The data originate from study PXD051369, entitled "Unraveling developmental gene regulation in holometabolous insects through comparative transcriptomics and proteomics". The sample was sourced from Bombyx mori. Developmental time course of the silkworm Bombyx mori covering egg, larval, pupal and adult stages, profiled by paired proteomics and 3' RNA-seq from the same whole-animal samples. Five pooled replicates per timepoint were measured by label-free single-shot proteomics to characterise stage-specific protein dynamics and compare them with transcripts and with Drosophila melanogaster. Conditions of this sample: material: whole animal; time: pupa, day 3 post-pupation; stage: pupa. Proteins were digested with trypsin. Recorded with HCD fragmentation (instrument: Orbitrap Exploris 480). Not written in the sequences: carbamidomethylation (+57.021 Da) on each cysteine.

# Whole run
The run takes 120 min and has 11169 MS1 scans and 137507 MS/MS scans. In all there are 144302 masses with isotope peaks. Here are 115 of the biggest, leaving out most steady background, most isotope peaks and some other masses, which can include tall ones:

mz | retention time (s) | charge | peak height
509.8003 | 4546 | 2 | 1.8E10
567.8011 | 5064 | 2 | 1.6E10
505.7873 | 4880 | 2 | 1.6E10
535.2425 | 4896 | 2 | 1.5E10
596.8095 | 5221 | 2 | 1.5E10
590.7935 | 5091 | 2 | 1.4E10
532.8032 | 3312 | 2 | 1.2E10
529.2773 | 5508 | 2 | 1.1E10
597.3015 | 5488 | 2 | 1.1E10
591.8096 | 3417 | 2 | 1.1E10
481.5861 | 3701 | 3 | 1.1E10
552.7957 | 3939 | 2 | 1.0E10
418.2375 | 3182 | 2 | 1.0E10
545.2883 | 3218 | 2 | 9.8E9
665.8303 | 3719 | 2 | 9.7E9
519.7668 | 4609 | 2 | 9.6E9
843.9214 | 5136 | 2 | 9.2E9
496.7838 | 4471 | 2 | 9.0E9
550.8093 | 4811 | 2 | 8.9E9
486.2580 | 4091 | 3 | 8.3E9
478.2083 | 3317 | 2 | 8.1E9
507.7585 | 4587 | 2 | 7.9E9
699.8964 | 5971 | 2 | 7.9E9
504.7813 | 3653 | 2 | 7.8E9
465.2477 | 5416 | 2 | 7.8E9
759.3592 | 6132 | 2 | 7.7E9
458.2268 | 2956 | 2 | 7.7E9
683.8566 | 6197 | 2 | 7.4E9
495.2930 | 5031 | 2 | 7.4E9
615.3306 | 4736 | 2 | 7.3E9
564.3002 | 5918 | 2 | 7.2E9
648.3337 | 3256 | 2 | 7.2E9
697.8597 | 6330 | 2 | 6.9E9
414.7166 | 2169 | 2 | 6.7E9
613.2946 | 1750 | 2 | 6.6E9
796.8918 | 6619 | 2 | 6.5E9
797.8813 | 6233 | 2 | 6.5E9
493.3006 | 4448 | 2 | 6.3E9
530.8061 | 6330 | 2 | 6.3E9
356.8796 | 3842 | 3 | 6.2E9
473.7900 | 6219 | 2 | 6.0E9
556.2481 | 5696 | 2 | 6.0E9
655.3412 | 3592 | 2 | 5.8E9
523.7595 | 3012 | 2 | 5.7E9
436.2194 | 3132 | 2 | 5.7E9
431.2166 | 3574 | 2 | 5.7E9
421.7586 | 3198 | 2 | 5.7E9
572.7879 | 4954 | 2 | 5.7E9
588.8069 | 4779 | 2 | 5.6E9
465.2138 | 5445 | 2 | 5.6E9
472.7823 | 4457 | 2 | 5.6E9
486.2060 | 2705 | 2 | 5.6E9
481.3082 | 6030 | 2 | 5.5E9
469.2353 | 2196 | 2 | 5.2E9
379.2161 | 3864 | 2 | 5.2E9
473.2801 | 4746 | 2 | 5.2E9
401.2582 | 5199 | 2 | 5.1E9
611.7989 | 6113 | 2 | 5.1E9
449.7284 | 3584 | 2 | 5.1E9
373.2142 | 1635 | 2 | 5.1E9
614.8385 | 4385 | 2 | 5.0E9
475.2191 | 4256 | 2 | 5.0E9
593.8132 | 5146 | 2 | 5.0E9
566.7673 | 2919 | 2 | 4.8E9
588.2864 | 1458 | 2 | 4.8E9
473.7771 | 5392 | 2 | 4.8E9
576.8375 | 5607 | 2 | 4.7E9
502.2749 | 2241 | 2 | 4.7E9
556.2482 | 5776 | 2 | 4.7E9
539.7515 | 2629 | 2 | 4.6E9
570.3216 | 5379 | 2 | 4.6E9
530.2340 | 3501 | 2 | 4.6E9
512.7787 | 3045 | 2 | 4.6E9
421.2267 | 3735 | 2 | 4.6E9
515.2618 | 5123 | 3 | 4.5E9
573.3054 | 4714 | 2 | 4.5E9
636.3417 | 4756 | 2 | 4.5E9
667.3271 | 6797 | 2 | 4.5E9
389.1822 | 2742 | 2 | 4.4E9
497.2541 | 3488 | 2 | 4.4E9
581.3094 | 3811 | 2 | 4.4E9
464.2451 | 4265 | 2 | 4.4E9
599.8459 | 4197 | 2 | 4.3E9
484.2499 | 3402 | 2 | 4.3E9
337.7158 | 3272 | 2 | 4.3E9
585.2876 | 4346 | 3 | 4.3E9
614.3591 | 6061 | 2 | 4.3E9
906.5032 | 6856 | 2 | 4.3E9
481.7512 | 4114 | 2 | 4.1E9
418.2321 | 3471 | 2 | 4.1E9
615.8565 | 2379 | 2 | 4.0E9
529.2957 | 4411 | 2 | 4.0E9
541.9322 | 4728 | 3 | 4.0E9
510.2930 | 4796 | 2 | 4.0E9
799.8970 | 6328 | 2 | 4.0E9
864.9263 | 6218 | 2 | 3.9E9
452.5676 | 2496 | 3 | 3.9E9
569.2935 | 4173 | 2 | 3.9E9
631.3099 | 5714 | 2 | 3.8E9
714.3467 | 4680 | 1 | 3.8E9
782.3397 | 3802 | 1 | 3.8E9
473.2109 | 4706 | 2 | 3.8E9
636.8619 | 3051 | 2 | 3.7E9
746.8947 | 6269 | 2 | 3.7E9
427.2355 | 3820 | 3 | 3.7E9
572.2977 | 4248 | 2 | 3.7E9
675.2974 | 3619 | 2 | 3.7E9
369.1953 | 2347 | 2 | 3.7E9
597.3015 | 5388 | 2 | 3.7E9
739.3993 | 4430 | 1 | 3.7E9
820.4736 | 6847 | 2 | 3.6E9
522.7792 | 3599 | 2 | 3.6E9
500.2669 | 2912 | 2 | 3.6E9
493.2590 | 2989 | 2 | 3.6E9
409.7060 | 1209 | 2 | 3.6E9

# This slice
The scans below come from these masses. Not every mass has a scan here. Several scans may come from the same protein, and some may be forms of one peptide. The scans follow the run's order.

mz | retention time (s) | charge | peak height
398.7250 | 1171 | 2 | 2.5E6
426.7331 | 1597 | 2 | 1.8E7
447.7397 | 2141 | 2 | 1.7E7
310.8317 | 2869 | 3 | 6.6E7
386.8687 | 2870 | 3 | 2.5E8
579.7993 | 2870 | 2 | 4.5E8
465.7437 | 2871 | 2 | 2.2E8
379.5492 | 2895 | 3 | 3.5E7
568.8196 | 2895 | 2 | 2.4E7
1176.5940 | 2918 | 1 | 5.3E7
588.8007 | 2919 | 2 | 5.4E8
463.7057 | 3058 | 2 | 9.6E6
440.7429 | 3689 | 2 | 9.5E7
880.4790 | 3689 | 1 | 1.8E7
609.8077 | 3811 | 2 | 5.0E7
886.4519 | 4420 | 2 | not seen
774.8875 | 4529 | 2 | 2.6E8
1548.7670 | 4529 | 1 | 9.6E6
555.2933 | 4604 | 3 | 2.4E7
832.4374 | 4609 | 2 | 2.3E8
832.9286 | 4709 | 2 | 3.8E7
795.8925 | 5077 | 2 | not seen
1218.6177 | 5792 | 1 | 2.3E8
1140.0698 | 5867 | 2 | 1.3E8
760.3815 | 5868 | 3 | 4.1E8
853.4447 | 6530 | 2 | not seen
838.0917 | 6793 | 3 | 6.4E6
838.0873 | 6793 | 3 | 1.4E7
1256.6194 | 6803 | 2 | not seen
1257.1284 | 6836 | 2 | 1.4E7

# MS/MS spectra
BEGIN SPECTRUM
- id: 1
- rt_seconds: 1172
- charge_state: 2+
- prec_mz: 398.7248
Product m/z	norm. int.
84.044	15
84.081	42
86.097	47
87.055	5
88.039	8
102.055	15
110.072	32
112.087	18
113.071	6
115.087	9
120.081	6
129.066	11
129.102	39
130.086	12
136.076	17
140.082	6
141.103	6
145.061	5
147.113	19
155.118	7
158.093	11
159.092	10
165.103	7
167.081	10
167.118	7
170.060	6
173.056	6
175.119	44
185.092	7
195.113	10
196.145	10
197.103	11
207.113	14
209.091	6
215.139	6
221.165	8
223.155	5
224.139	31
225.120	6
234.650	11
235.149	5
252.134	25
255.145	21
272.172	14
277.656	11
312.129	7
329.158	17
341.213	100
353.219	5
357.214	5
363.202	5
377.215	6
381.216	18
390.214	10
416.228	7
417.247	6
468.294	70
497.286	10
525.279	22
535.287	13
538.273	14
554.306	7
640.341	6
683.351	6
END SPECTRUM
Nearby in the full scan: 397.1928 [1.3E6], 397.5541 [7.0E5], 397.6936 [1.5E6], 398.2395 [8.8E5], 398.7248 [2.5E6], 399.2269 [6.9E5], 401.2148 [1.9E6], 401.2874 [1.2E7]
Best candidate: DGRPVPR
Estimated probability: 0.95
Alternatives: none found
From: Hemolin (A0A8R2R804)
Peaks accounted for:
mz,ion
88.039,a1
112.087,imm(R-NH3)
145.061,a2
158.093,y1-NH3
173.056,b2
175.119,y1
234.650,y4^2
255.145,y2-NH3
272.172,y2
312.129,b3-NH3
329.158,b3
341.213,y6^2
390.214,p-NH3^2
468.294,y4
497.286,a5
525.279,b5

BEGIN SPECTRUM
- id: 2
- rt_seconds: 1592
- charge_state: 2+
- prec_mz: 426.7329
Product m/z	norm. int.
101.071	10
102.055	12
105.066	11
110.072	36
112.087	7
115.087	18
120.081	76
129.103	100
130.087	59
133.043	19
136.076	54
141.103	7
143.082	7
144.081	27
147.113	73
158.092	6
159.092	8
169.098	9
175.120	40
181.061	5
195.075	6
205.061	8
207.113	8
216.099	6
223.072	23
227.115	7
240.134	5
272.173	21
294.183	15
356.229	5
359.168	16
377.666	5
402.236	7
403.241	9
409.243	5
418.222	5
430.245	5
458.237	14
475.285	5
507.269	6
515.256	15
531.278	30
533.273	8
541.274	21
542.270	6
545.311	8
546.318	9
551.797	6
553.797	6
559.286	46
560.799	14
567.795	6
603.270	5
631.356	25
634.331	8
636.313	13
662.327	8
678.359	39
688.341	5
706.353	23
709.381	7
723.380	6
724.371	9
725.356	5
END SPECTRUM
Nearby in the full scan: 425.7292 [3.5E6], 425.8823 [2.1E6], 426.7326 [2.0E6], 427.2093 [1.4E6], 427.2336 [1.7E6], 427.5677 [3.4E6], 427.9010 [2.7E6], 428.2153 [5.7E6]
Best candidate: SRDVTFK
Estimated probability: 0.95
Alternatives: none found
From: Hemolin (A0A8R2R804)
Peaks accounted for:
mz,ion
112.087,imm(R-NH3)
120.081,imm(F)
129.103,y1-H2O
130.087,y1-NH3
147.113,y1
227.115,b2-NH3
294.183,y2
359.168,b3
418.222,p-NH3^2
430.245,a4
458.237,b4
541.274,b5-H2O
559.286,b5
678.359,a6
688.341,b6-H2O
706.353,b6

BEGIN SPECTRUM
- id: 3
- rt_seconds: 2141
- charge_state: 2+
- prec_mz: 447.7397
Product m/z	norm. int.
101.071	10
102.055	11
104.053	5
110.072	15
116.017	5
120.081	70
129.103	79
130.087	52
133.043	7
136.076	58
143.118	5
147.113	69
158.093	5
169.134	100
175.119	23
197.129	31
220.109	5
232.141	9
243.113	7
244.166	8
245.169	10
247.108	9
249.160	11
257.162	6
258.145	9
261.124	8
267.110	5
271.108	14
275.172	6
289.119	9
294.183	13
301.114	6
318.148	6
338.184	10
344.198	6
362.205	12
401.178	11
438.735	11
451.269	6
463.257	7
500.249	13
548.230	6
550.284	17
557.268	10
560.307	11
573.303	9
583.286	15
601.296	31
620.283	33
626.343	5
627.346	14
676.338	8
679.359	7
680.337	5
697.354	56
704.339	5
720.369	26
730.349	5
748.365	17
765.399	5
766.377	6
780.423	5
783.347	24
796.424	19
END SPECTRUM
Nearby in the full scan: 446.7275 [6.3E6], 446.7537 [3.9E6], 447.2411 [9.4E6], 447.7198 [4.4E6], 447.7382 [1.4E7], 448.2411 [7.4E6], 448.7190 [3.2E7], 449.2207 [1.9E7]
Best candidate: PVFSTSQK with an M+1 precursor
Estimated probability: 0.90
Alternatives: none found
Peaks accounted for:
mz,ion
101.071,imm(Q)
120.081,imm(F)
129.103,y1-H2O
130.087,y1-NH3
147.113,y1
169.134,a2
197.129,b2
257.162,y2-H2O
258.145,y2-NH3
275.172,y2
344.198,b3
362.205,y3
463.257,y4
550.284,y5
601.296,b6-H2O
697.354,y6
730.349,b7-NH3
796.424,y7

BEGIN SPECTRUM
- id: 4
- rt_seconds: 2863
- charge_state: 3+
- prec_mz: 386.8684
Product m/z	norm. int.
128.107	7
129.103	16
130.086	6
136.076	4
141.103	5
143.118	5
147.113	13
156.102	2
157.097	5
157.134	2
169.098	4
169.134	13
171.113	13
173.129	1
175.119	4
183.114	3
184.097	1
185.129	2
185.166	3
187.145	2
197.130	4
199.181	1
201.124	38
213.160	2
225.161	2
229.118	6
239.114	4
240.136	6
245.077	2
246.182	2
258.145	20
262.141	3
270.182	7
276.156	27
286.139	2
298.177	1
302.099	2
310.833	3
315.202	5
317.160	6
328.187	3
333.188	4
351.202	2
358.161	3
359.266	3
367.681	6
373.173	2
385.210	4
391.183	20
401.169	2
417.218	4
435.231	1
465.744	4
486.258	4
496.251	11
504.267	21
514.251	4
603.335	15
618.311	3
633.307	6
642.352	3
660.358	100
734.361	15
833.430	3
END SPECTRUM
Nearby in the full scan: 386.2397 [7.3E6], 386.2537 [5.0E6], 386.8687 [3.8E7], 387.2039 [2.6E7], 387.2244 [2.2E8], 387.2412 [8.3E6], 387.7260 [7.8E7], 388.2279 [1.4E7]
Best candidate: DLPVTHYSAR
Estimated probability: 0.99
Alternatives: none found
From: Hemolin (A0A8R2R804)
Peaks accounted for:
mz,ion
136.076,imm(Y)
175.119,y1
201.124,a2
229.118,b2
298.177,a3
310.833,y8^3
317.160,y5^2
333.188,y3
367.681,y6^2
417.218,y7^2
465.744,y8^2
496.251,y4
633.307,y5
734.361,y6
833.430,y7

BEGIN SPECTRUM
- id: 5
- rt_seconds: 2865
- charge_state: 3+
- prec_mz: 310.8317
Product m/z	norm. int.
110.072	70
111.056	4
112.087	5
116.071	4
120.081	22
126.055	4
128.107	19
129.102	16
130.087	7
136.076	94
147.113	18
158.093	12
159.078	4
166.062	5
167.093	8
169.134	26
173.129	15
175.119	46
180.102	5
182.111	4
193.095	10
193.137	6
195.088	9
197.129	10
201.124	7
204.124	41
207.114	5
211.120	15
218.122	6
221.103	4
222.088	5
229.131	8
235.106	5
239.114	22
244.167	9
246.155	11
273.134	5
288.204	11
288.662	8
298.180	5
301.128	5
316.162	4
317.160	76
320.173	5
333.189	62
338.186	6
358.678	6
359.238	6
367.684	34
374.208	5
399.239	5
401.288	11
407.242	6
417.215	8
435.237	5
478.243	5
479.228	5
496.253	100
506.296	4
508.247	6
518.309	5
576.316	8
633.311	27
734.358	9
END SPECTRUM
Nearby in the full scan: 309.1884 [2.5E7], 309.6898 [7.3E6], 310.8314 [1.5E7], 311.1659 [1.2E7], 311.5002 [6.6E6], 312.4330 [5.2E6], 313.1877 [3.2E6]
Relative to scan 4, this peptide measures about 228.11 Da lighter. The two peak together, so the shorter may have broken off the longer in the ion source. Recurring here: that scan's y1, y3, y4, y5, y5^2, y6, y6^2 and y7^2.
Best candidate: PVTHYSAR
Estimated probability: 0.99
Alternatives: none found
From: Hemolin (A0A8R2R804)
Peaks accounted for:
mz,ion
110.072,imm(H)
112.087,imm(R-NH3)
136.076,imm(Y)
158.093,y1-NH3
159.078,int(SA)
169.134,a2
173.129,int(VT-CO)
175.119,y1
197.129,b2
201.124,int(VT)
211.120,int(TH-CO)
218.122,b4^2
221.103,int(TH-H2O)
229.131,y2-NH3
239.114,int(TH)
246.155,y2
273.134,int(HY-CO)
298.180,b3
301.128,int(HY)
316.162,y3-NH3
317.160,y5^2
320.173,int(VTH-H2O)
333.189,y3
338.186,int(VTH)
358.678,y6-H2O^2
367.684,y6^2
407.242,a4
417.215,y7^2
435.237,b4
478.243,y4-H2O
479.228,y4-NH3
496.253,y4
633.311,y5
734.358,y6

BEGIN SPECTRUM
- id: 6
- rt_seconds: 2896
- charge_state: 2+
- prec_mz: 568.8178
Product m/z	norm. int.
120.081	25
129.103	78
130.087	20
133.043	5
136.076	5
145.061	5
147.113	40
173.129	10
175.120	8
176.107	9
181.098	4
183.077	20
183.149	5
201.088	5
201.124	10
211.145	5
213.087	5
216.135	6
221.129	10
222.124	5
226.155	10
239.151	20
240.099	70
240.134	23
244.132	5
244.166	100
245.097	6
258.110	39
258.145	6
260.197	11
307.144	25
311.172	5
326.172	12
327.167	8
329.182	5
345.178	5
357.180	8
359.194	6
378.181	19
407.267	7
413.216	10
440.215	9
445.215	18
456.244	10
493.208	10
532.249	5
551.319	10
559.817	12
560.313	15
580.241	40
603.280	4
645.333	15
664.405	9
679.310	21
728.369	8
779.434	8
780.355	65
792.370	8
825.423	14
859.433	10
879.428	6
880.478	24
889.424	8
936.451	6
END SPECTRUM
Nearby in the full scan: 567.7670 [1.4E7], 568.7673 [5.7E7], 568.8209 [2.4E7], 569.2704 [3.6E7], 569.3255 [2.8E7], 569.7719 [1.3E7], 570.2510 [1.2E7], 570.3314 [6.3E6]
Best candidate: QKTDGSLFIK
Estimated probability: 0.99
Alternatives: none found
From: Hemolin (A0A8R2R804)
Peaks accounted for:
mz,ion
120.081,imm(F)
129.103,y1-H2O
130.087,y1-NH3
147.113,y1
239.151,b2-H2O
240.134,b2-NH3
258.145,int(GSL)
260.197,y2
327.167,int(KTD-H2O)
345.178,int(KTD)
357.180,b7-NH3^2
407.267,y3
559.817,p-H2O^2
560.313,p-NH3^2
664.405,y6
779.434,y7
859.433,b8-H2O
880.478,y8

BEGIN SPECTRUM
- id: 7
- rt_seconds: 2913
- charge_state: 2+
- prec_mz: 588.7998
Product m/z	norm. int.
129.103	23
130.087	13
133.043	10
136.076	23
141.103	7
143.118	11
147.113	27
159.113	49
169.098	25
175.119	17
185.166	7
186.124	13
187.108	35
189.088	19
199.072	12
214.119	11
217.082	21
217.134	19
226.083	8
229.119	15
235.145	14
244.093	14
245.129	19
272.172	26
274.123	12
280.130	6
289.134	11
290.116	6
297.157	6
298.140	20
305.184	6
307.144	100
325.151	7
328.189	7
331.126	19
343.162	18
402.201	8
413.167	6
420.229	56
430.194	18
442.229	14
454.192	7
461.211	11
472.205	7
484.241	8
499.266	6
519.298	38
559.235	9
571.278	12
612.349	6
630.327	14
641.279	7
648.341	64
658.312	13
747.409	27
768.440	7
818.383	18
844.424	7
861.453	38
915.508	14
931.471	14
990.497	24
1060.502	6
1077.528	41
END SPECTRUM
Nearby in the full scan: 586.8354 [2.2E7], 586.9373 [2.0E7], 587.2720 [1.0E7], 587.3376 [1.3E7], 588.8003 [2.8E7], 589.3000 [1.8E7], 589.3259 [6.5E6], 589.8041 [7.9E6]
Best candidate: VSENVEVICK
Estimated probability: 0.99
Alternatives: none found
From: Hemolin (A0A8R2R804)
Peaks accounted for:
mz,ion
129.103,y1-H2O
130.087,y1-NH3
133.043,imm(C(cam))
147.113,y1
159.113,a2
169.098,b2-H2O
186.124,int(NV-CO)
187.108,b2
189.088,int(SE-CO)
199.072,int(SE-H2O)
214.119,int(NV)
217.082,int(SE)
226.083,int(EN-H2O)
229.119,int(VE)
244.093,int(EN)
274.123,int(IC)
289.134,y2-H2O
290.116,y2-NH3
298.140,b3-H2O
307.144,y2
325.151,int(ENV-H2O)
328.189,int(VEV)
331.126,int(SEN)
343.162,int(ENV)
402.201,a4
413.167,b4-NH3
420.229,y3
430.194,b4
442.229,int(NVEV)
472.205,int(ENVE)
519.298,y4
630.327,y5-H2O
641.279,b6-NH3
648.341,y5
658.312,b6
747.409,y6
844.424,y7-NH3
861.453,y7
990.497,y8
1060.502,y9-NH3
1077.528,y9

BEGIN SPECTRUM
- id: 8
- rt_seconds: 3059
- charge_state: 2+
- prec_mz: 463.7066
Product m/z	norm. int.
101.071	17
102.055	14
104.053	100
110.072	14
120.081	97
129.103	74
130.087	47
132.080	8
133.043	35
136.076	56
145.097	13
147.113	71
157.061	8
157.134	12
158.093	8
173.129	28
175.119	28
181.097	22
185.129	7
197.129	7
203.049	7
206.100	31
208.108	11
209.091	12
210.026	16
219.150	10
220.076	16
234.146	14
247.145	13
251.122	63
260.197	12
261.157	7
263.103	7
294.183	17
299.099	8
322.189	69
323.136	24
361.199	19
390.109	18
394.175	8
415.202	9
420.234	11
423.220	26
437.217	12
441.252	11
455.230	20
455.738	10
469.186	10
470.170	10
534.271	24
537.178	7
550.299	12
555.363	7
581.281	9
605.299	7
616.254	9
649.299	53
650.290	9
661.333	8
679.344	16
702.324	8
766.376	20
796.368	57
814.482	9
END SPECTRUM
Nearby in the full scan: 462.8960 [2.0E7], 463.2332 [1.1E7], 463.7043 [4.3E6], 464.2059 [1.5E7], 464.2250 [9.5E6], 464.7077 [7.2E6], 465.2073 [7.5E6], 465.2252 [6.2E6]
Best candidate: CSELDFR
Estimated probability: 0.99
Alternatives: none found
From: Hemolin (A0A8R2R804)
Peaks accounted for:
mz,ion
102.055,imm(E)
120.081,imm(F)
133.043,a1
158.093,y1-NH3
175.119,y1
220.076,a2
322.189,y2
437.217,y3
550.299,y4
661.333,y5-H2O
679.344,y5
766.376,y6

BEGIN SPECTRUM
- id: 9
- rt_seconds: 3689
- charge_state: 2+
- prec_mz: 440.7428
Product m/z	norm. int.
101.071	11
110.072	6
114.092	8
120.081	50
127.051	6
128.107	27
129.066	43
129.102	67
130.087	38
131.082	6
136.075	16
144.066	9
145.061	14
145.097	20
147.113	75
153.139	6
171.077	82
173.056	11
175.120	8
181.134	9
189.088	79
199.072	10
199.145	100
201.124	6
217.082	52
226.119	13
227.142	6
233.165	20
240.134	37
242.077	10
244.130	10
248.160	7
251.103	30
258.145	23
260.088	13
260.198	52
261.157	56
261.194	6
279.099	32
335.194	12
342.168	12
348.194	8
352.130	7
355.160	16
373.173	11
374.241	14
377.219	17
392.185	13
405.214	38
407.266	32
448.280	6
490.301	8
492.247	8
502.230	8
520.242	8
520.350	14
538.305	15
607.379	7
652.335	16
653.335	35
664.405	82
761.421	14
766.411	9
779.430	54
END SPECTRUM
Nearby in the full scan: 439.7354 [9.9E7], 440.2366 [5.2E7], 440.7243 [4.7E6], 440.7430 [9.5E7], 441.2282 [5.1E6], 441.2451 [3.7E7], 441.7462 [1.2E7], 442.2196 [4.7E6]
Relative to scan 6, this peptide measures about 256.15 Da lighter. The peaks in common include that scan's y1, y2, y3, y6 and y7.
Best candidate: TDGSLFIK
Estimated probability: 0.99
Alternatives: none found
From: Hemolin (A0A8R2R804)
Peaks accounted for:
mz,ion
120.081,imm(F)
129.102,y1-H2O
130.087,y1-NH3
147.113,y1
189.088,a2
199.072,b2-H2O
217.082,b2
240.134,int(GSL-H2O)
242.077,int(DGS-H2O)
258.145,int(GSL)
260.088,int(DGS)
260.198,y2
348.194,int(SLF)
373.173,int(DGSL)
374.241,int(LFI)
405.214,int(GSLF)
407.266,y3
520.350,y4
607.379,y5
664.405,y6
761.421,y7-H2O
779.430,y7

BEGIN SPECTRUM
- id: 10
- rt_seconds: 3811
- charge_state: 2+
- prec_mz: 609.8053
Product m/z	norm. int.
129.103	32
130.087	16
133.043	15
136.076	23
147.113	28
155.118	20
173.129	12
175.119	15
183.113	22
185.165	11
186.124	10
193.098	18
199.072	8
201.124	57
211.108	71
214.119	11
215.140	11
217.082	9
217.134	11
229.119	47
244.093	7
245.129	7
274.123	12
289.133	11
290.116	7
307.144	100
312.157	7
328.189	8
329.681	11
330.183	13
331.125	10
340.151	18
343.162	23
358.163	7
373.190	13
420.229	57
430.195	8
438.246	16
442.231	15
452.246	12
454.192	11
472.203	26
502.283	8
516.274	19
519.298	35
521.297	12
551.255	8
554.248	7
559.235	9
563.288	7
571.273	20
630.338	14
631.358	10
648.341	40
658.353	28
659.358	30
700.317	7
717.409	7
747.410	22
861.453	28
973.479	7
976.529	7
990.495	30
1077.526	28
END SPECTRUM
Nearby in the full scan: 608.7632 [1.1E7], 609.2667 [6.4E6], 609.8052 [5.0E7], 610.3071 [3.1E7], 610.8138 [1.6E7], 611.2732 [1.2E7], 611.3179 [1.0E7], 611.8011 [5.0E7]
Compared with scan 7, the neutral mass is about 42.01 Da heavier. Shared peaks include that scan's y2, y3, y4, y5, y6, y7, y8 and y9. Moved by the same mass: scan 7's b2 to 229.119, b4 to 472.203, b6 to 700.317.
Best candidate: (+42.01)-VSENVEVICK
Estimated probability: 0.85
Alternatives: none found
From: Hemolin (A0A8R2R804)
Peaks accounted for:
mz,ion
129.103,y1-H2O
130.087,y1-NH3
133.043,imm(C(cam))
147.113,y1
186.124,int(NV-CO)
199.072,int(SE-H2O)
201.124,a2
211.108,b2-H2O
214.119,int(NV)
217.082,int(SE)
229.119,b2
244.093,int(EN)
274.123,int(IC)
289.133,y2-H2O
290.116,y2-NH3
307.144,y2
328.189,int(VEV)
331.125,int(SEN)
340.151,b3-H2O
343.162,int(ENV)
358.163,b3
373.190,int(VIC)
420.229,y3
430.195,int(SENV)
442.231,int(NVEV)
454.192,b4-H2O
472.203,b4
519.298,y4
554.248,b5-NH3
571.273,b5
648.341,y5
700.317,b6
747.410,y6
861.453,y7
990.495,y8
1077.526,y9

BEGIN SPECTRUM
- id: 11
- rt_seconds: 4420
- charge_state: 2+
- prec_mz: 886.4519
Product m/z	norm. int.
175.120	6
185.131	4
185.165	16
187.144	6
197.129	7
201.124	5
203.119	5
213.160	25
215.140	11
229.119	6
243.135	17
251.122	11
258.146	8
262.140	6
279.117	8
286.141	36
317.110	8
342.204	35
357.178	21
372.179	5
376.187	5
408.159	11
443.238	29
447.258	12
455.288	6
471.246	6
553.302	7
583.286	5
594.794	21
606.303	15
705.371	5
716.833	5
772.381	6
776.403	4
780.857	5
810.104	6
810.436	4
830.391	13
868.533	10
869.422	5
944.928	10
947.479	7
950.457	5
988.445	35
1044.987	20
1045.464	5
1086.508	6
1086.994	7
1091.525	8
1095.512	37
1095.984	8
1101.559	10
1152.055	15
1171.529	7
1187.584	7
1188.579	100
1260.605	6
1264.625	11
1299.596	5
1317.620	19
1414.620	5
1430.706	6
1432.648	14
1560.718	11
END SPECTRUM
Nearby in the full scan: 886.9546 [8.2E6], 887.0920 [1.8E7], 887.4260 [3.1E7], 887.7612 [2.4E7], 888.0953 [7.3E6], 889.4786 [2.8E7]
Best candidate: VLEIEPGSGNAVYPGNR
Estimated probability: 0.99
Alternatives: none found
From: Hemolin (A0A8R2R804)
Peaks accounted for:
mz,ion
175.120,y1
185.165,a2
213.160,b2
342.204,b3
372.179,int(EIE)
443.238,y4
455.288,b4
594.794,y12^2
606.303,y5
705.371,y6
776.403,y7
947.479,y9
1091.525,y11
1188.579,y12
1317.620,y13
1430.706,y14

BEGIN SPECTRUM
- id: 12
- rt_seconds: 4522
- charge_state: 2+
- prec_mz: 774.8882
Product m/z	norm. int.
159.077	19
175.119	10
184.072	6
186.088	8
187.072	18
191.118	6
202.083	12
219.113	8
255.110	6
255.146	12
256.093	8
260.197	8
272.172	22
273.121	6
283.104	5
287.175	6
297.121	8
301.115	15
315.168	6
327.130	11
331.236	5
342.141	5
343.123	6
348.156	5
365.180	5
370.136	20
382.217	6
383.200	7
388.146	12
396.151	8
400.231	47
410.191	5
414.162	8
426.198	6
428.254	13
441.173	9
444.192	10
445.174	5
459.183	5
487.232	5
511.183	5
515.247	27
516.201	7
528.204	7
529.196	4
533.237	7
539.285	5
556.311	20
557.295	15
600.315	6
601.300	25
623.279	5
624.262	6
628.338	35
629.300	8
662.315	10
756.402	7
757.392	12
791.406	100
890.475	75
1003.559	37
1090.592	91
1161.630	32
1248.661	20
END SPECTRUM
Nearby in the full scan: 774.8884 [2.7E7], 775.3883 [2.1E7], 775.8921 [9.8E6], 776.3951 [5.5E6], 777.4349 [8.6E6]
Best candidate: DANSASLVYIDQPR
Estimated probability: 0.99
Alternatives: none found
From: Hemolin (A0A8R2R804)
Peaks accounted for:
mz,ion
159.077,a2
175.119,y1
184.072,int(NS-H2O)
186.088,int(AN)
187.072,b2
202.083,int(NS)
255.146,y2-NH3
272.172,y2
273.121,a3
283.104,b3-H2O
301.115,b3
370.136,b4-H2O
383.200,y3-NH3
388.146,b4
400.231,y3
441.173,b5-H2O
459.183,b5
528.204,b6-H2O
529.196,b6-NH3
628.338,y5
791.406,y6
890.475,y7
1003.559,y8
1090.592,y9
1161.630,y10
1248.661,y11

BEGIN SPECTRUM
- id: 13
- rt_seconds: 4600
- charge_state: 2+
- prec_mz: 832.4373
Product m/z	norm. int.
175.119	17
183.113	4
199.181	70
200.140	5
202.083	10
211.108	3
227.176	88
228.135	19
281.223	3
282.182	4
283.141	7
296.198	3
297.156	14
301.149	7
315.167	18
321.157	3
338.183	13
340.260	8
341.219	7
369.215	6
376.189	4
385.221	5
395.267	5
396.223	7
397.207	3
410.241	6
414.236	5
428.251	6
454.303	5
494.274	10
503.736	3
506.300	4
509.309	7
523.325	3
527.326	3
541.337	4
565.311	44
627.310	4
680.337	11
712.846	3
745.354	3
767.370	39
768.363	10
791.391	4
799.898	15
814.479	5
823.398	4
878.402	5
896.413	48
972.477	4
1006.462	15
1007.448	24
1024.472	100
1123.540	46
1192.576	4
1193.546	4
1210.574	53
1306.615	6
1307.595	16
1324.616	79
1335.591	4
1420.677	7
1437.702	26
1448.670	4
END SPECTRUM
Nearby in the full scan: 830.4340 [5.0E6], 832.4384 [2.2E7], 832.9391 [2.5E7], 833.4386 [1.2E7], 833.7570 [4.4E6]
Best candidate: LLINSVQESDAGVYR
Estimated probability: 0.99
Alternatives: none found
From: Hemolin (A0A8R2R804)
Peaks accounted for:
mz,ion
175.119,y1
199.181,a2
200.140,int(IN-CO)
202.083,int(NS)
227.176,b2
228.135,int(IN)
283.141,int(NSV-H2O)
297.156,int(INS-H2O)
301.149,int(NSV)
315.167,int(INS)
321.157,y2-NH3
338.183,y2
340.260,b3
341.219,int(LIN)
414.236,int(INSV)
428.251,int(LINS)
454.303,b4
494.274,y4
503.736,y9-H2O^2
523.325,b5-H2O
541.337,b5
565.311,y5
680.337,y6
767.370,y7
878.402,y8-H2O
896.413,y8
1006.462,y9-H2O
1007.448,y9-NH3
1024.472,y9
1123.540,y10
1193.546,y11-NH3
1210.574,y11
1306.615,y12-H2O
1307.595,y12-NH3
1324.616,y12
1420.677,y13-NH3
1437.702,y13

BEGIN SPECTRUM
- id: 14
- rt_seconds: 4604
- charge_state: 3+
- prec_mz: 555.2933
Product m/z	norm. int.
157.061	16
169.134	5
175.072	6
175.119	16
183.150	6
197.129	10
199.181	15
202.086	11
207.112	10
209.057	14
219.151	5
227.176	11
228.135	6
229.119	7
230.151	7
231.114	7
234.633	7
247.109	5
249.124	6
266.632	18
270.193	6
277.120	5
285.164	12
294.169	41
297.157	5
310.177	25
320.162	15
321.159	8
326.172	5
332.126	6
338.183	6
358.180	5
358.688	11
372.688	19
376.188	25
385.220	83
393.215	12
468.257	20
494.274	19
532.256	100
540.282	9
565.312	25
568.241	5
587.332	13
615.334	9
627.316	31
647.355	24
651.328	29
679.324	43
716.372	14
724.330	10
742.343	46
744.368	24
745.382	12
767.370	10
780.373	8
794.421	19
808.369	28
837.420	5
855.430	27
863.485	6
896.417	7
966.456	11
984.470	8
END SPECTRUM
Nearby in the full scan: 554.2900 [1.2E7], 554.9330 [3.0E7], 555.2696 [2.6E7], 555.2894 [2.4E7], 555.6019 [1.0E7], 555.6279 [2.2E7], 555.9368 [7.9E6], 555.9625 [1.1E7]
Same neutral mass as scan 13, at another charge and at about the same time. The peaks in common include that scan's b2, y1, y2, y4, y5, y7 and y8.
Best candidate: LLINSVQESDAGVYR
Estimated probability: 0.90
Alternatives: none found
From: Hemolin (A0A8R2R804)
Peaks accounted for:
mz,ion
175.119,y1
199.181,a2
227.176,b2
321.159,y2-NH3
338.183,y2
494.274,y4
565.312,y5
767.370,y7
896.417,y8

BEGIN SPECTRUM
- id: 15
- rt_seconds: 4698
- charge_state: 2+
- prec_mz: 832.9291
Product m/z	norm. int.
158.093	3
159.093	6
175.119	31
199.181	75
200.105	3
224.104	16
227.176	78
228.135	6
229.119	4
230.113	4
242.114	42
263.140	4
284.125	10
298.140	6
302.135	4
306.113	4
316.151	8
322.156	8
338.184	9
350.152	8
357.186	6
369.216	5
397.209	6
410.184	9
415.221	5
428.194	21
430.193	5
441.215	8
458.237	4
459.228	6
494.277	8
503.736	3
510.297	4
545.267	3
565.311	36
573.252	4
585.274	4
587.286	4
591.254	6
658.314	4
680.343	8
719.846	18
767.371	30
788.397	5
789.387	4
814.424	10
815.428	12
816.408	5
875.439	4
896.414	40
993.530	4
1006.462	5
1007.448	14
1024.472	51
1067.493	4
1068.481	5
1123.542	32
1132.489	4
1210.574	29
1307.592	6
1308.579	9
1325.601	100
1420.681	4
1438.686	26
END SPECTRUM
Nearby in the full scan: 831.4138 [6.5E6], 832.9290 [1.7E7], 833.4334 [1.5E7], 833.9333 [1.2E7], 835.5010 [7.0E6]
Compared with scan 13, the neutral mass is about 0.98 Da heavier. Recurring here: that scan's y4, y5, y6, y7, y8, y9, y10 and y11. Moved by the same mass: that scan's y12 to 1325.601, y13 to 1438.686.
Best candidate: LLIN(+0.98)SVQESDAGVYR
Estimated probability: 0.99
Alternatives: none found
From: Hemolin (A0A8R2R804)
Peaks accounted for:
mz,ion
158.093,y1-NH3
175.119,y1
199.181,a2
227.176,b2
228.135,int(VQ)
229.119,int(IN(+0.98))
263.140,int(VY)
284.125,int(N(+0.98)SV-H2O)
298.140,int(IN(+0.98)S-H2O)
302.135,int(N(+0.98)SV)
316.151,int(IN(+0.98)S)
338.184,y2
415.221,int(IN(+0.98)SV)
430.193,int(N(+0.98)SVQ)
494.277,y4
503.736,y9-H2O^2
565.311,y5
680.343,y6
719.846,y13^2
767.371,y7
896.414,y8
1006.462,y9-H2O
1007.448,y9-NH3
1024.472,y9
1123.542,y10
1210.574,y11
1307.592,y12-H2O
1308.579,y12-NH3
1325.601,y12
1420.681,y13-H2O
1438.686,y13

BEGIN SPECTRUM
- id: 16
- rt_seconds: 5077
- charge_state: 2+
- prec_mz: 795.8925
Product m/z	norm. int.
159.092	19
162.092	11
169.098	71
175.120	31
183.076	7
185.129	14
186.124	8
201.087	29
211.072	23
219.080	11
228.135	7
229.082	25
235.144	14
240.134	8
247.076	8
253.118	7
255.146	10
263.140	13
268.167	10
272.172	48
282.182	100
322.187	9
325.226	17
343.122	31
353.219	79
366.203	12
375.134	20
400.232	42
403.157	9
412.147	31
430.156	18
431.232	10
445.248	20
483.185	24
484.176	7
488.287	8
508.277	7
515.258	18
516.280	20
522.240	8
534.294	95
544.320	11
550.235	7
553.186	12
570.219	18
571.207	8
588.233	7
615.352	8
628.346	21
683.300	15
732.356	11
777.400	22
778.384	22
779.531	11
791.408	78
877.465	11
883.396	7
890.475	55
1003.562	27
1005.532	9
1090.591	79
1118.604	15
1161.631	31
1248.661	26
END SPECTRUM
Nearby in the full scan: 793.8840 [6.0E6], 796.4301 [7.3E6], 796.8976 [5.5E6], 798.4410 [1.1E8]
Relative to scan 12, this peptide measures about 42.01 Da heavier. Recurring here: that scan's y3, y5, y6, y7, y8, y9, y10 and y11. Shifted by that mass: scan 12's b2 to 229.082, b3 to 343.122, b4 to 430.156.
Best candidate: (+42.01)-DANSASLVYIDQPR
Estimated probability: 0.75
Alternatives: none found
From: Hemolin (A0A8R2R804), if the peptide is right
Peaks accounted for:
mz,ion
175.120,y1
201.087,a2
211.072,b2-H2O
229.082,b2
235.144,int(VY-CO)
255.146,y2-NH3
263.140,int(VY)
272.172,y2
343.122,b3
400.232,y3
412.147,b4-H2O
430.156,b4
483.185,b5-H2O
515.258,y4
570.219,b6-H2O
571.207,b6-NH3
588.233,b6
628.346,y5
683.300,b7-H2O
791.408,y6
890.475,y7
1003.562,y8
1090.591,y9
1161.631,y10
1248.661,y11

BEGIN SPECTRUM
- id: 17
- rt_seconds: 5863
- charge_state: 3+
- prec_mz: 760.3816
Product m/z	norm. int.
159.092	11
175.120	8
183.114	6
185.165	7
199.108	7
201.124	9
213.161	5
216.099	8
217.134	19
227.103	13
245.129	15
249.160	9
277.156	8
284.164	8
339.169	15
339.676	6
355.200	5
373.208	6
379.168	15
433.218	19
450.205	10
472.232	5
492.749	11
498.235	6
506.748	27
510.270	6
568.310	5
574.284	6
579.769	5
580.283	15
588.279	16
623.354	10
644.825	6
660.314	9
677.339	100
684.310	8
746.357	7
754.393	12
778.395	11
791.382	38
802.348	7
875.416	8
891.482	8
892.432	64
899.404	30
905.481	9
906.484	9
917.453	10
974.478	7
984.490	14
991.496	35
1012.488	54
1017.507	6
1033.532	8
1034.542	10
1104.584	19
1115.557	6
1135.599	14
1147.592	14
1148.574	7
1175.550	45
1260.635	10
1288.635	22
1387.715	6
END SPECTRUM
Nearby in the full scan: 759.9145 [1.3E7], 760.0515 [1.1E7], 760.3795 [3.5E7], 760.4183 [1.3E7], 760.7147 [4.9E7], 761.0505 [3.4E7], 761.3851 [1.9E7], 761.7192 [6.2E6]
Best candidate: WERPDTNLYLVTNPFGGGSR
Estimated probability: 0.99
Alternatives: none found
From: Hemolin (A0A8R2R804)
Peaks accounted for:
mz,ion
159.092,imm(W)
175.120,y1
183.114,int(VT-H2O)
185.165,int(LV-CO)
201.124,int(VT)
213.161,int(LV)
216.099,int(TN)
217.134,int(PF-CO)
245.129,int(PF)
249.160,int(LY-CO)
277.156,int(LY)
339.169,y7^2
433.218,y5
450.205,b7^2
472.232,b3
498.235,b8-NH3^2
506.748,b8^2
579.769,b9-NH3^2
580.283,y6
588.279,b9^2
644.825,b10^2
660.314,y7-NH3
677.339,y7
684.310,b5
791.382,y8
892.432,y9
899.404,b7
974.478,y10-NH3
984.490,a8
991.496,y10
1012.488,b8
1104.584,y11
1175.550,b9
1260.635,a10
1288.635,b10
1387.715,b11

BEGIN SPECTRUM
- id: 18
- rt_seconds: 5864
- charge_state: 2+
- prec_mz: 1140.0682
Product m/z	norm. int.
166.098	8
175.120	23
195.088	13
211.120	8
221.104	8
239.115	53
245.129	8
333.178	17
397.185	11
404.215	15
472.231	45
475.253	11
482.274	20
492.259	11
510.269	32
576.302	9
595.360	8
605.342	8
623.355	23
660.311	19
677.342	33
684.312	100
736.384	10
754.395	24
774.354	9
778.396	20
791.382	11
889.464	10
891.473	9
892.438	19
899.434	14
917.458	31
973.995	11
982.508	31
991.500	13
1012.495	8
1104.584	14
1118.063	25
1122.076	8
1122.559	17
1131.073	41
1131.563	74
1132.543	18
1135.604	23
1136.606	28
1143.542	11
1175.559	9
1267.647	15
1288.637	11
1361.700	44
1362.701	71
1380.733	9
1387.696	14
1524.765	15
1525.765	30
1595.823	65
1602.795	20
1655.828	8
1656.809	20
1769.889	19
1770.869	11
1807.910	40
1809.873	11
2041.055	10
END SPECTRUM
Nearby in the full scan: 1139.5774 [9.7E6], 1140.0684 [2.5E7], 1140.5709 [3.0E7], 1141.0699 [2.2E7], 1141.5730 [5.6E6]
The same neutral mass as scan 17, at another charge and at about the same time. Shared peaks include scan 17's b10, b11, y1, y7, y8, y9, y10 and y11.
Best candidate: WERPDTNLYLVTNPFGGGSR
Estimated probability: 0.99
Alternatives: none found
From: Hemolin (A0A8R2R804)
Peaks accounted for:
mz,ion
175.120,y1
245.129,y2-NH3
472.231,b3
660.311,y7-NH3
677.342,y7
684.312,b5
774.354,y8-NH3
791.382,y8
892.438,y9
973.995,y18-NH3^2
982.508,y18^2
991.500,y10
1012.495,b8
1104.584,y11
1131.073,p-H2O^2
1131.563,p-NH3^2
1175.559,b9
1267.647,y12
1288.637,b10
1380.733,y13
1387.696,b11
1595.823,y15
1602.795,b13
1807.910,y17
Likely interfering peptide: HTTGILMYPEPFITTTAAGEK (2+), giving b2 239.115, y3 333.178, b4 397.185, y4 404.215, y5 475.253, b5 510.269, y6 576.302, b6 623.355, b7 754.395, y8 778.396, b8 917.458, y11 1135.604, y13 1361.700, y14 1524.765

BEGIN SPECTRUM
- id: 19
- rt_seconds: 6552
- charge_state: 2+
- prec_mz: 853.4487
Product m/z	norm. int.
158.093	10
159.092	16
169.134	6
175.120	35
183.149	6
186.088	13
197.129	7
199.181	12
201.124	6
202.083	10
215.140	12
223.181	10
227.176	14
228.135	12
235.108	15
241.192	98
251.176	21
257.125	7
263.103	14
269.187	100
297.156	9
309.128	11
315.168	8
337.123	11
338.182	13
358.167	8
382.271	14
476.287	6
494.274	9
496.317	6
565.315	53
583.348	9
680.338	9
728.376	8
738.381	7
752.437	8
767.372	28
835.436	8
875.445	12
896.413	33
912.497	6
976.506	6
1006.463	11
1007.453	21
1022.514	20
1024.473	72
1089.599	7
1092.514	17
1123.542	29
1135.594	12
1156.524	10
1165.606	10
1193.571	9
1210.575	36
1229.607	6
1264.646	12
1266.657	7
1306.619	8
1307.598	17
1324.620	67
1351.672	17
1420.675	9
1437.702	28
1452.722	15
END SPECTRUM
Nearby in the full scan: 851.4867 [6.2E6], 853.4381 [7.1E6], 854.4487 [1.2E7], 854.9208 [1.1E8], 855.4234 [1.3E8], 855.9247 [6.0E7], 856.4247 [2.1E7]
Compared with scan 13, this peptide measures about 42.02 Da heavier. Recurring here: scan 13's y6, y7, y8, y9, y10, y11, y12 and y13. Moved by the same mass: scan 13's b4 to 496.317, b5 to 583.348.
Best candidate: (+42.01)-LLINSVQESDAGVYR
Estimated probability: 0.80
Alternatives: none found
From: Hemolin (A0A8R2R804), if the peptide is right
Peaks accounted for:
mz,ion
158.093,y1-NH3
175.120,y1
199.181,int(LI-CO)
202.083,int(NS)
227.176,int(LI)
228.135,int(IN)
241.192,a2
251.176,b2-H2O
269.187,b2
297.156,int(INS-H2O)
315.168,int(INS)
338.182,y2
382.271,b3
494.274,y4
496.317,b4
565.315,y5
583.348,b5
680.338,y6
767.372,y7
896.413,y8
1006.463,y9-H2O
1007.453,y9-NH3
1024.473,y9
1123.542,y10
1210.575,y11
1306.619,y12-H2O
1307.598,y12-NH3
1324.620,y12
1351.672,b13-NH3
1420.675,y13-NH3
1437.702,y13

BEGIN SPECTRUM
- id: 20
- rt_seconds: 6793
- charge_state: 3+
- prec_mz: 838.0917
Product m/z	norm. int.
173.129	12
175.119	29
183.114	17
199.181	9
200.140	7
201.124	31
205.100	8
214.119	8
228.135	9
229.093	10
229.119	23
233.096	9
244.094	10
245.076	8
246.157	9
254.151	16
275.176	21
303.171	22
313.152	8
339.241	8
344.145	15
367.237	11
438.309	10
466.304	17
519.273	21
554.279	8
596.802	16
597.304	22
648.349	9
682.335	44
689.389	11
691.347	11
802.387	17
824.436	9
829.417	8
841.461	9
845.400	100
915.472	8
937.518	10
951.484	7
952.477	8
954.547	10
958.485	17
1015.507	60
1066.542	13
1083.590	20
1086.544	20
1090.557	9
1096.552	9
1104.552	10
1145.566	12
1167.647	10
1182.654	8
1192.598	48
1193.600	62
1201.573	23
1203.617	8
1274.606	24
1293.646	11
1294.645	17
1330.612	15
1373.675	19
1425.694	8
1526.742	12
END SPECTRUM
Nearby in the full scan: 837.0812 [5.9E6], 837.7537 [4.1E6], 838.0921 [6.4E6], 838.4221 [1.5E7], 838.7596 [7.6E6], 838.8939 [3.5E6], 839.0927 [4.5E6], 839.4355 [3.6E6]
Best candidate: GPVLVFNNIEVEDAGIYYCIAR
Estimated probability: 0.99
Alternatives: none found
From: Hemolin (A0A8R2R804)
Peaks accounted for:
mz,ion
175.119,y1
200.140,int(NI-CO)
201.124,int(EV-CO)
228.135,int(NI)
229.093,int(NN)
229.119,int(EV)
244.094,int(DAG)
245.076,int(ED)
246.157,y2
254.151,b3
339.241,a4
344.145,int(VED)
367.237,b4
438.309,a5
466.304,b5
519.273,y4
682.335,y5
824.436,b8-NH3
841.461,b8
845.400,y6
937.518,b9-NH3
954.547,b9
958.485,y7
1015.507,y8
1083.590,b10
1086.544,y9
1182.654,b11
1201.573,y10
1330.612,y11

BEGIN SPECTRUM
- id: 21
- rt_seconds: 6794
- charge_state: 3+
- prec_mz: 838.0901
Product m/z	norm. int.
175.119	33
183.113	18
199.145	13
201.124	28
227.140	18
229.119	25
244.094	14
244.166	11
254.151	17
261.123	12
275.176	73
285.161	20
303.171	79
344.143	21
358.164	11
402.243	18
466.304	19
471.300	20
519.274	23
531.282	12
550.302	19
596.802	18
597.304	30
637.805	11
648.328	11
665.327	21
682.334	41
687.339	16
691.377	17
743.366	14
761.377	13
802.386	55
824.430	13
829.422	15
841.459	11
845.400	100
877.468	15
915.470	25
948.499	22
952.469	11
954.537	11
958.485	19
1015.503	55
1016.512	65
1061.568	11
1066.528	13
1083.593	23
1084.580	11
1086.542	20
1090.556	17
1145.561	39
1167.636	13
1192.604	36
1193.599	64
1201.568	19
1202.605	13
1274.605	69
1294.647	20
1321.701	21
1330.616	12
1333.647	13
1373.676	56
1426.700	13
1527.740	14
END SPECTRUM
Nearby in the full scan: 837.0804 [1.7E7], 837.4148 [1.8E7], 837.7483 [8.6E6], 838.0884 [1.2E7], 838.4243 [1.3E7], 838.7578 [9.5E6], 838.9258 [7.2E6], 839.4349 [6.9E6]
The same precursor as scan 20 and at about the same time. Shared peaks include that scan's y4, y5, y6, y7, y8, y9, y10 and y11.
Best candidate: GPVLVFNNIEVEDAGIYYCIAR
Estimated probability: 0.99
Alternatives: none found
From: Hemolin (A0A8R2R804)
Peaks accounted for:
mz,ion
175.119,y1
244.094,int(DAG)
254.151,b3
344.143,int(VED)
358.164,int(EVE)
466.304,b5
519.274,y4
682.334,y5
824.430,b8-NH3
841.459,b8
845.400,y6
954.537,b9
958.485,y7
1015.503,y8
1016.512,y8 isotope
1083.593,b10
1086.542,y9
1201.568,y10
1330.616,y11

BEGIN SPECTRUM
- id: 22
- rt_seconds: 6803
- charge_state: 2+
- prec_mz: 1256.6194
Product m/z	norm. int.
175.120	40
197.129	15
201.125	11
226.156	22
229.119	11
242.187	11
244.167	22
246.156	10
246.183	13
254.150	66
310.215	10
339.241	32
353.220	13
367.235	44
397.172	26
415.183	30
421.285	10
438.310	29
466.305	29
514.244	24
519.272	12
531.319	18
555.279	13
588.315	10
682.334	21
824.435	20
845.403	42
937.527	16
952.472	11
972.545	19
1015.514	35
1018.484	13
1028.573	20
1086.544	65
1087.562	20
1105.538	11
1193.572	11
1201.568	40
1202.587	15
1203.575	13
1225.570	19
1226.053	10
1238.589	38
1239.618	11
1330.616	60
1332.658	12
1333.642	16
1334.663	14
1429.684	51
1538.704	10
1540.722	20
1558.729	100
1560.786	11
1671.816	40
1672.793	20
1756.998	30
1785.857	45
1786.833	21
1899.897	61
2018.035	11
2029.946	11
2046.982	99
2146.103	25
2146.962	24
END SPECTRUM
The same neutral mass as scan 21, in a different charge state and at about the same time. Shared peaks include that scan's y1, y4, y5, y6, y8, y9, y10 and y11.
Best candidate: GPVLVFNNIEVEDAGIYYCIAR
Estimated probability: 0.90
Alternatives: none found
From: Hemolin (A0A8R2R804)
Peaks accounted for:
mz,ion
175.120,y1
197.129,int(PV)
201.125,int(EV-CO)
226.156,a3
229.119,int(EV)
246.156,y2
254.150,b3
310.215,int(PVL)
339.241,a4
367.235,b4
415.183,int(VEDA)
438.310,a5
466.305,b5
519.272,y4
682.334,y5
824.435,b8-NH3
845.403,y6
937.527,b9-NH3
1015.514,y8
1086.544,y9
1201.568,y10
1330.616,y11
1429.684,y12
1540.722,y13-H2O
1558.729,y13
1671.816,y14
1785.857,y15
1899.897,y16
2029.946,y17-NH3
2046.982,y17

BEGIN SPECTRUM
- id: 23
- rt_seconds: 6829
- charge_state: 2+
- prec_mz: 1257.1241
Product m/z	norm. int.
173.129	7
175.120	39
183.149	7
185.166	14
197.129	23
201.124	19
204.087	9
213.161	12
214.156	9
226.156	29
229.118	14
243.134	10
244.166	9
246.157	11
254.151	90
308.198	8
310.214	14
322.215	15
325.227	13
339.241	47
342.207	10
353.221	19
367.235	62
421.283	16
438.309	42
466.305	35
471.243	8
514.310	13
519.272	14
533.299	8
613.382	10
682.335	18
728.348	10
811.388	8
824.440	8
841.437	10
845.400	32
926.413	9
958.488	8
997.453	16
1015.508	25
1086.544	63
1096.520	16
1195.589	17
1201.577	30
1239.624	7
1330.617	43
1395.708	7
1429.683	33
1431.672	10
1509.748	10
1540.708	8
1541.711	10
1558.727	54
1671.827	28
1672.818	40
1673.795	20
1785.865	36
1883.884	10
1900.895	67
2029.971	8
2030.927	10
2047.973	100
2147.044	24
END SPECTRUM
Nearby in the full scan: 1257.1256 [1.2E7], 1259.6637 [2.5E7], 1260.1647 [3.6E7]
Compared with scan 20, this peptide measures about 0.98 Da heavier. Shared peaks include that scan's y4, y5, y6, y7, y8, y9, y10 and y11.
Best candidate: GPVLVFN(+0.98)NIEVEDAGIYYCIAR
Estimated probability: 0.95
Alternatives: none found
From: Hemolin (A0A8R2R804)
Peaks accounted for:
mz,ion
175.120,y1
185.166,int(VL-CO)
197.129,int(PV)
201.124,int(EV-CO)
213.161,int(VL)
226.156,a3
229.118,int(EV)
243.134,int(IE)
246.157,y2
254.151,b3
310.214,int(PVL)
339.241,a4
342.207,int(IEV)
367.235,b4
438.309,a5
466.305,b5
519.272,y4
613.382,b6
682.335,y5
824.440,b8-H2O
845.400,y6
958.488,y7
1015.508,y8
1086.544,y9
1201.577,y10
1330.617,y11
1429.683,y12
1540.708,y13-H2O
1541.711,y13-NH3
1558.727,y13
1671.827,y14
1672.818,y14 isotope
1785.865,y15
1883.884,y16-NH3
1900.895,y16
2029.971,y17-H2O
2030.927,y17-NH3
2047.973,y17
2147.044,y18

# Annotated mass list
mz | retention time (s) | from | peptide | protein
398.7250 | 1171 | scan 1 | DGRPVPR | Hemolin (A0A8R2R804)
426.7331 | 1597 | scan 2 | SRDVTFK | Hemolin (A0A8R2R804)
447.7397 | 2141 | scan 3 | PVFSTSQK with an M+1 precursor | -
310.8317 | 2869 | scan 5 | PVTHYSAR | Hemolin (A0A8R2R804)
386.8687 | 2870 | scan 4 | DLPVTHYSAR | Hemolin (A0A8R2R804)
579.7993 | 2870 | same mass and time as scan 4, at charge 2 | DLPVTHYSAR | Hemolin (A0A8R2R804)
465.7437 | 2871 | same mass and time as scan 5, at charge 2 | PVTHYSAR | Hemolin (A0A8R2R804)
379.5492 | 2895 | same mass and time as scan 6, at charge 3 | QKTDGSLFIK | Hemolin (A0A8R2R804)
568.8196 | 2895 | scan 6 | QKTDGSLFIK | Hemolin (A0A8R2R804)
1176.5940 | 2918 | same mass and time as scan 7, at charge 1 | VSENVEVICK | Hemolin (A0A8R2R804)
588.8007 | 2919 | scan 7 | VSENVEVICK | Hemolin (A0A8R2R804)
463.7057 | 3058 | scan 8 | CSELDFR | Hemolin (A0A8R2R804)
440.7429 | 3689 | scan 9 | TDGSLFIK | Hemolin (A0A8R2R804)
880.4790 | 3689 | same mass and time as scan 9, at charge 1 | TDGSLFIK | Hemolin (A0A8R2R804)
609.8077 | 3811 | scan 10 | (+42.01)-VSENVEVICK | Hemolin (A0A8R2R804)
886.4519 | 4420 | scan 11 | VLEIEPGSGNAVYPGNR | Hemolin (A0A8R2R804)
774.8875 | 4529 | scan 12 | DANSASLVYIDQPR | Hemolin (A0A8R2R804)
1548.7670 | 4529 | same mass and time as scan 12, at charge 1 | DANSASLVYIDQPR | Hemolin (A0A8R2R804)
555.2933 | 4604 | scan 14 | LLINSVQESDAGVYR | Hemolin (A0A8R2R804)
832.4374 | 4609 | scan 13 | LLINSVQESDAGVYR | Hemolin (A0A8R2R804)
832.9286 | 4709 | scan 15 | LLIN(+0.98)SVQESDAGVYR | Hemolin (A0A8R2R804)
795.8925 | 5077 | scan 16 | (+42.01)-DANSASLVYIDQPR (uncertain) | Hemolin (A0A8R2R804), if the peptide is right
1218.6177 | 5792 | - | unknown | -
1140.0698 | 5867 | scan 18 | WERPDTNLYLVTNPFGGGSR | Hemolin (A0A8R2R804)
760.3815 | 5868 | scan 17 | WERPDTNLYLVTNPFGGGSR | Hemolin (A0A8R2R804)
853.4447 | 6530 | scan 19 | (+42.01)-LLINSVQESDAGVYR (uncertain) | Hemolin (A0A8R2R804), if the peptide is right
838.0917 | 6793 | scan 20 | GPVLVFNNIEVEDAGIYYCIAR | Hemolin (A0A8R2R804)
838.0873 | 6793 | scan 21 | GPVLVFNNIEVEDAGIYYCIAR | Hemolin (A0A8R2R804)
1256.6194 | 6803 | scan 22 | GPVLVFNNIEVEDAGIYYCIAR | Hemolin (A0A8R2R804)
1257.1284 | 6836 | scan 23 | GPVLVFN(+0.98)NIEVEDAGIYYCIAR | Hemolin (A0A8R2R804)

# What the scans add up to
- Scans 1, 2, 4, 5, 6, 7, 8, 9, 10, 11, 12, 13, 14, 15, 17, 18, 20, 21, 22 and 23: 13 peptides of Hemolin (A0A8R2R804). These scans cover residues 3142-3163, 3219-3225, 3228-3237, 3272-3278, 3331-3344, 3349-3358, 3361-3402 and 3418-3444 of its 4228 residues. Scans 16 and 19 may belong here too.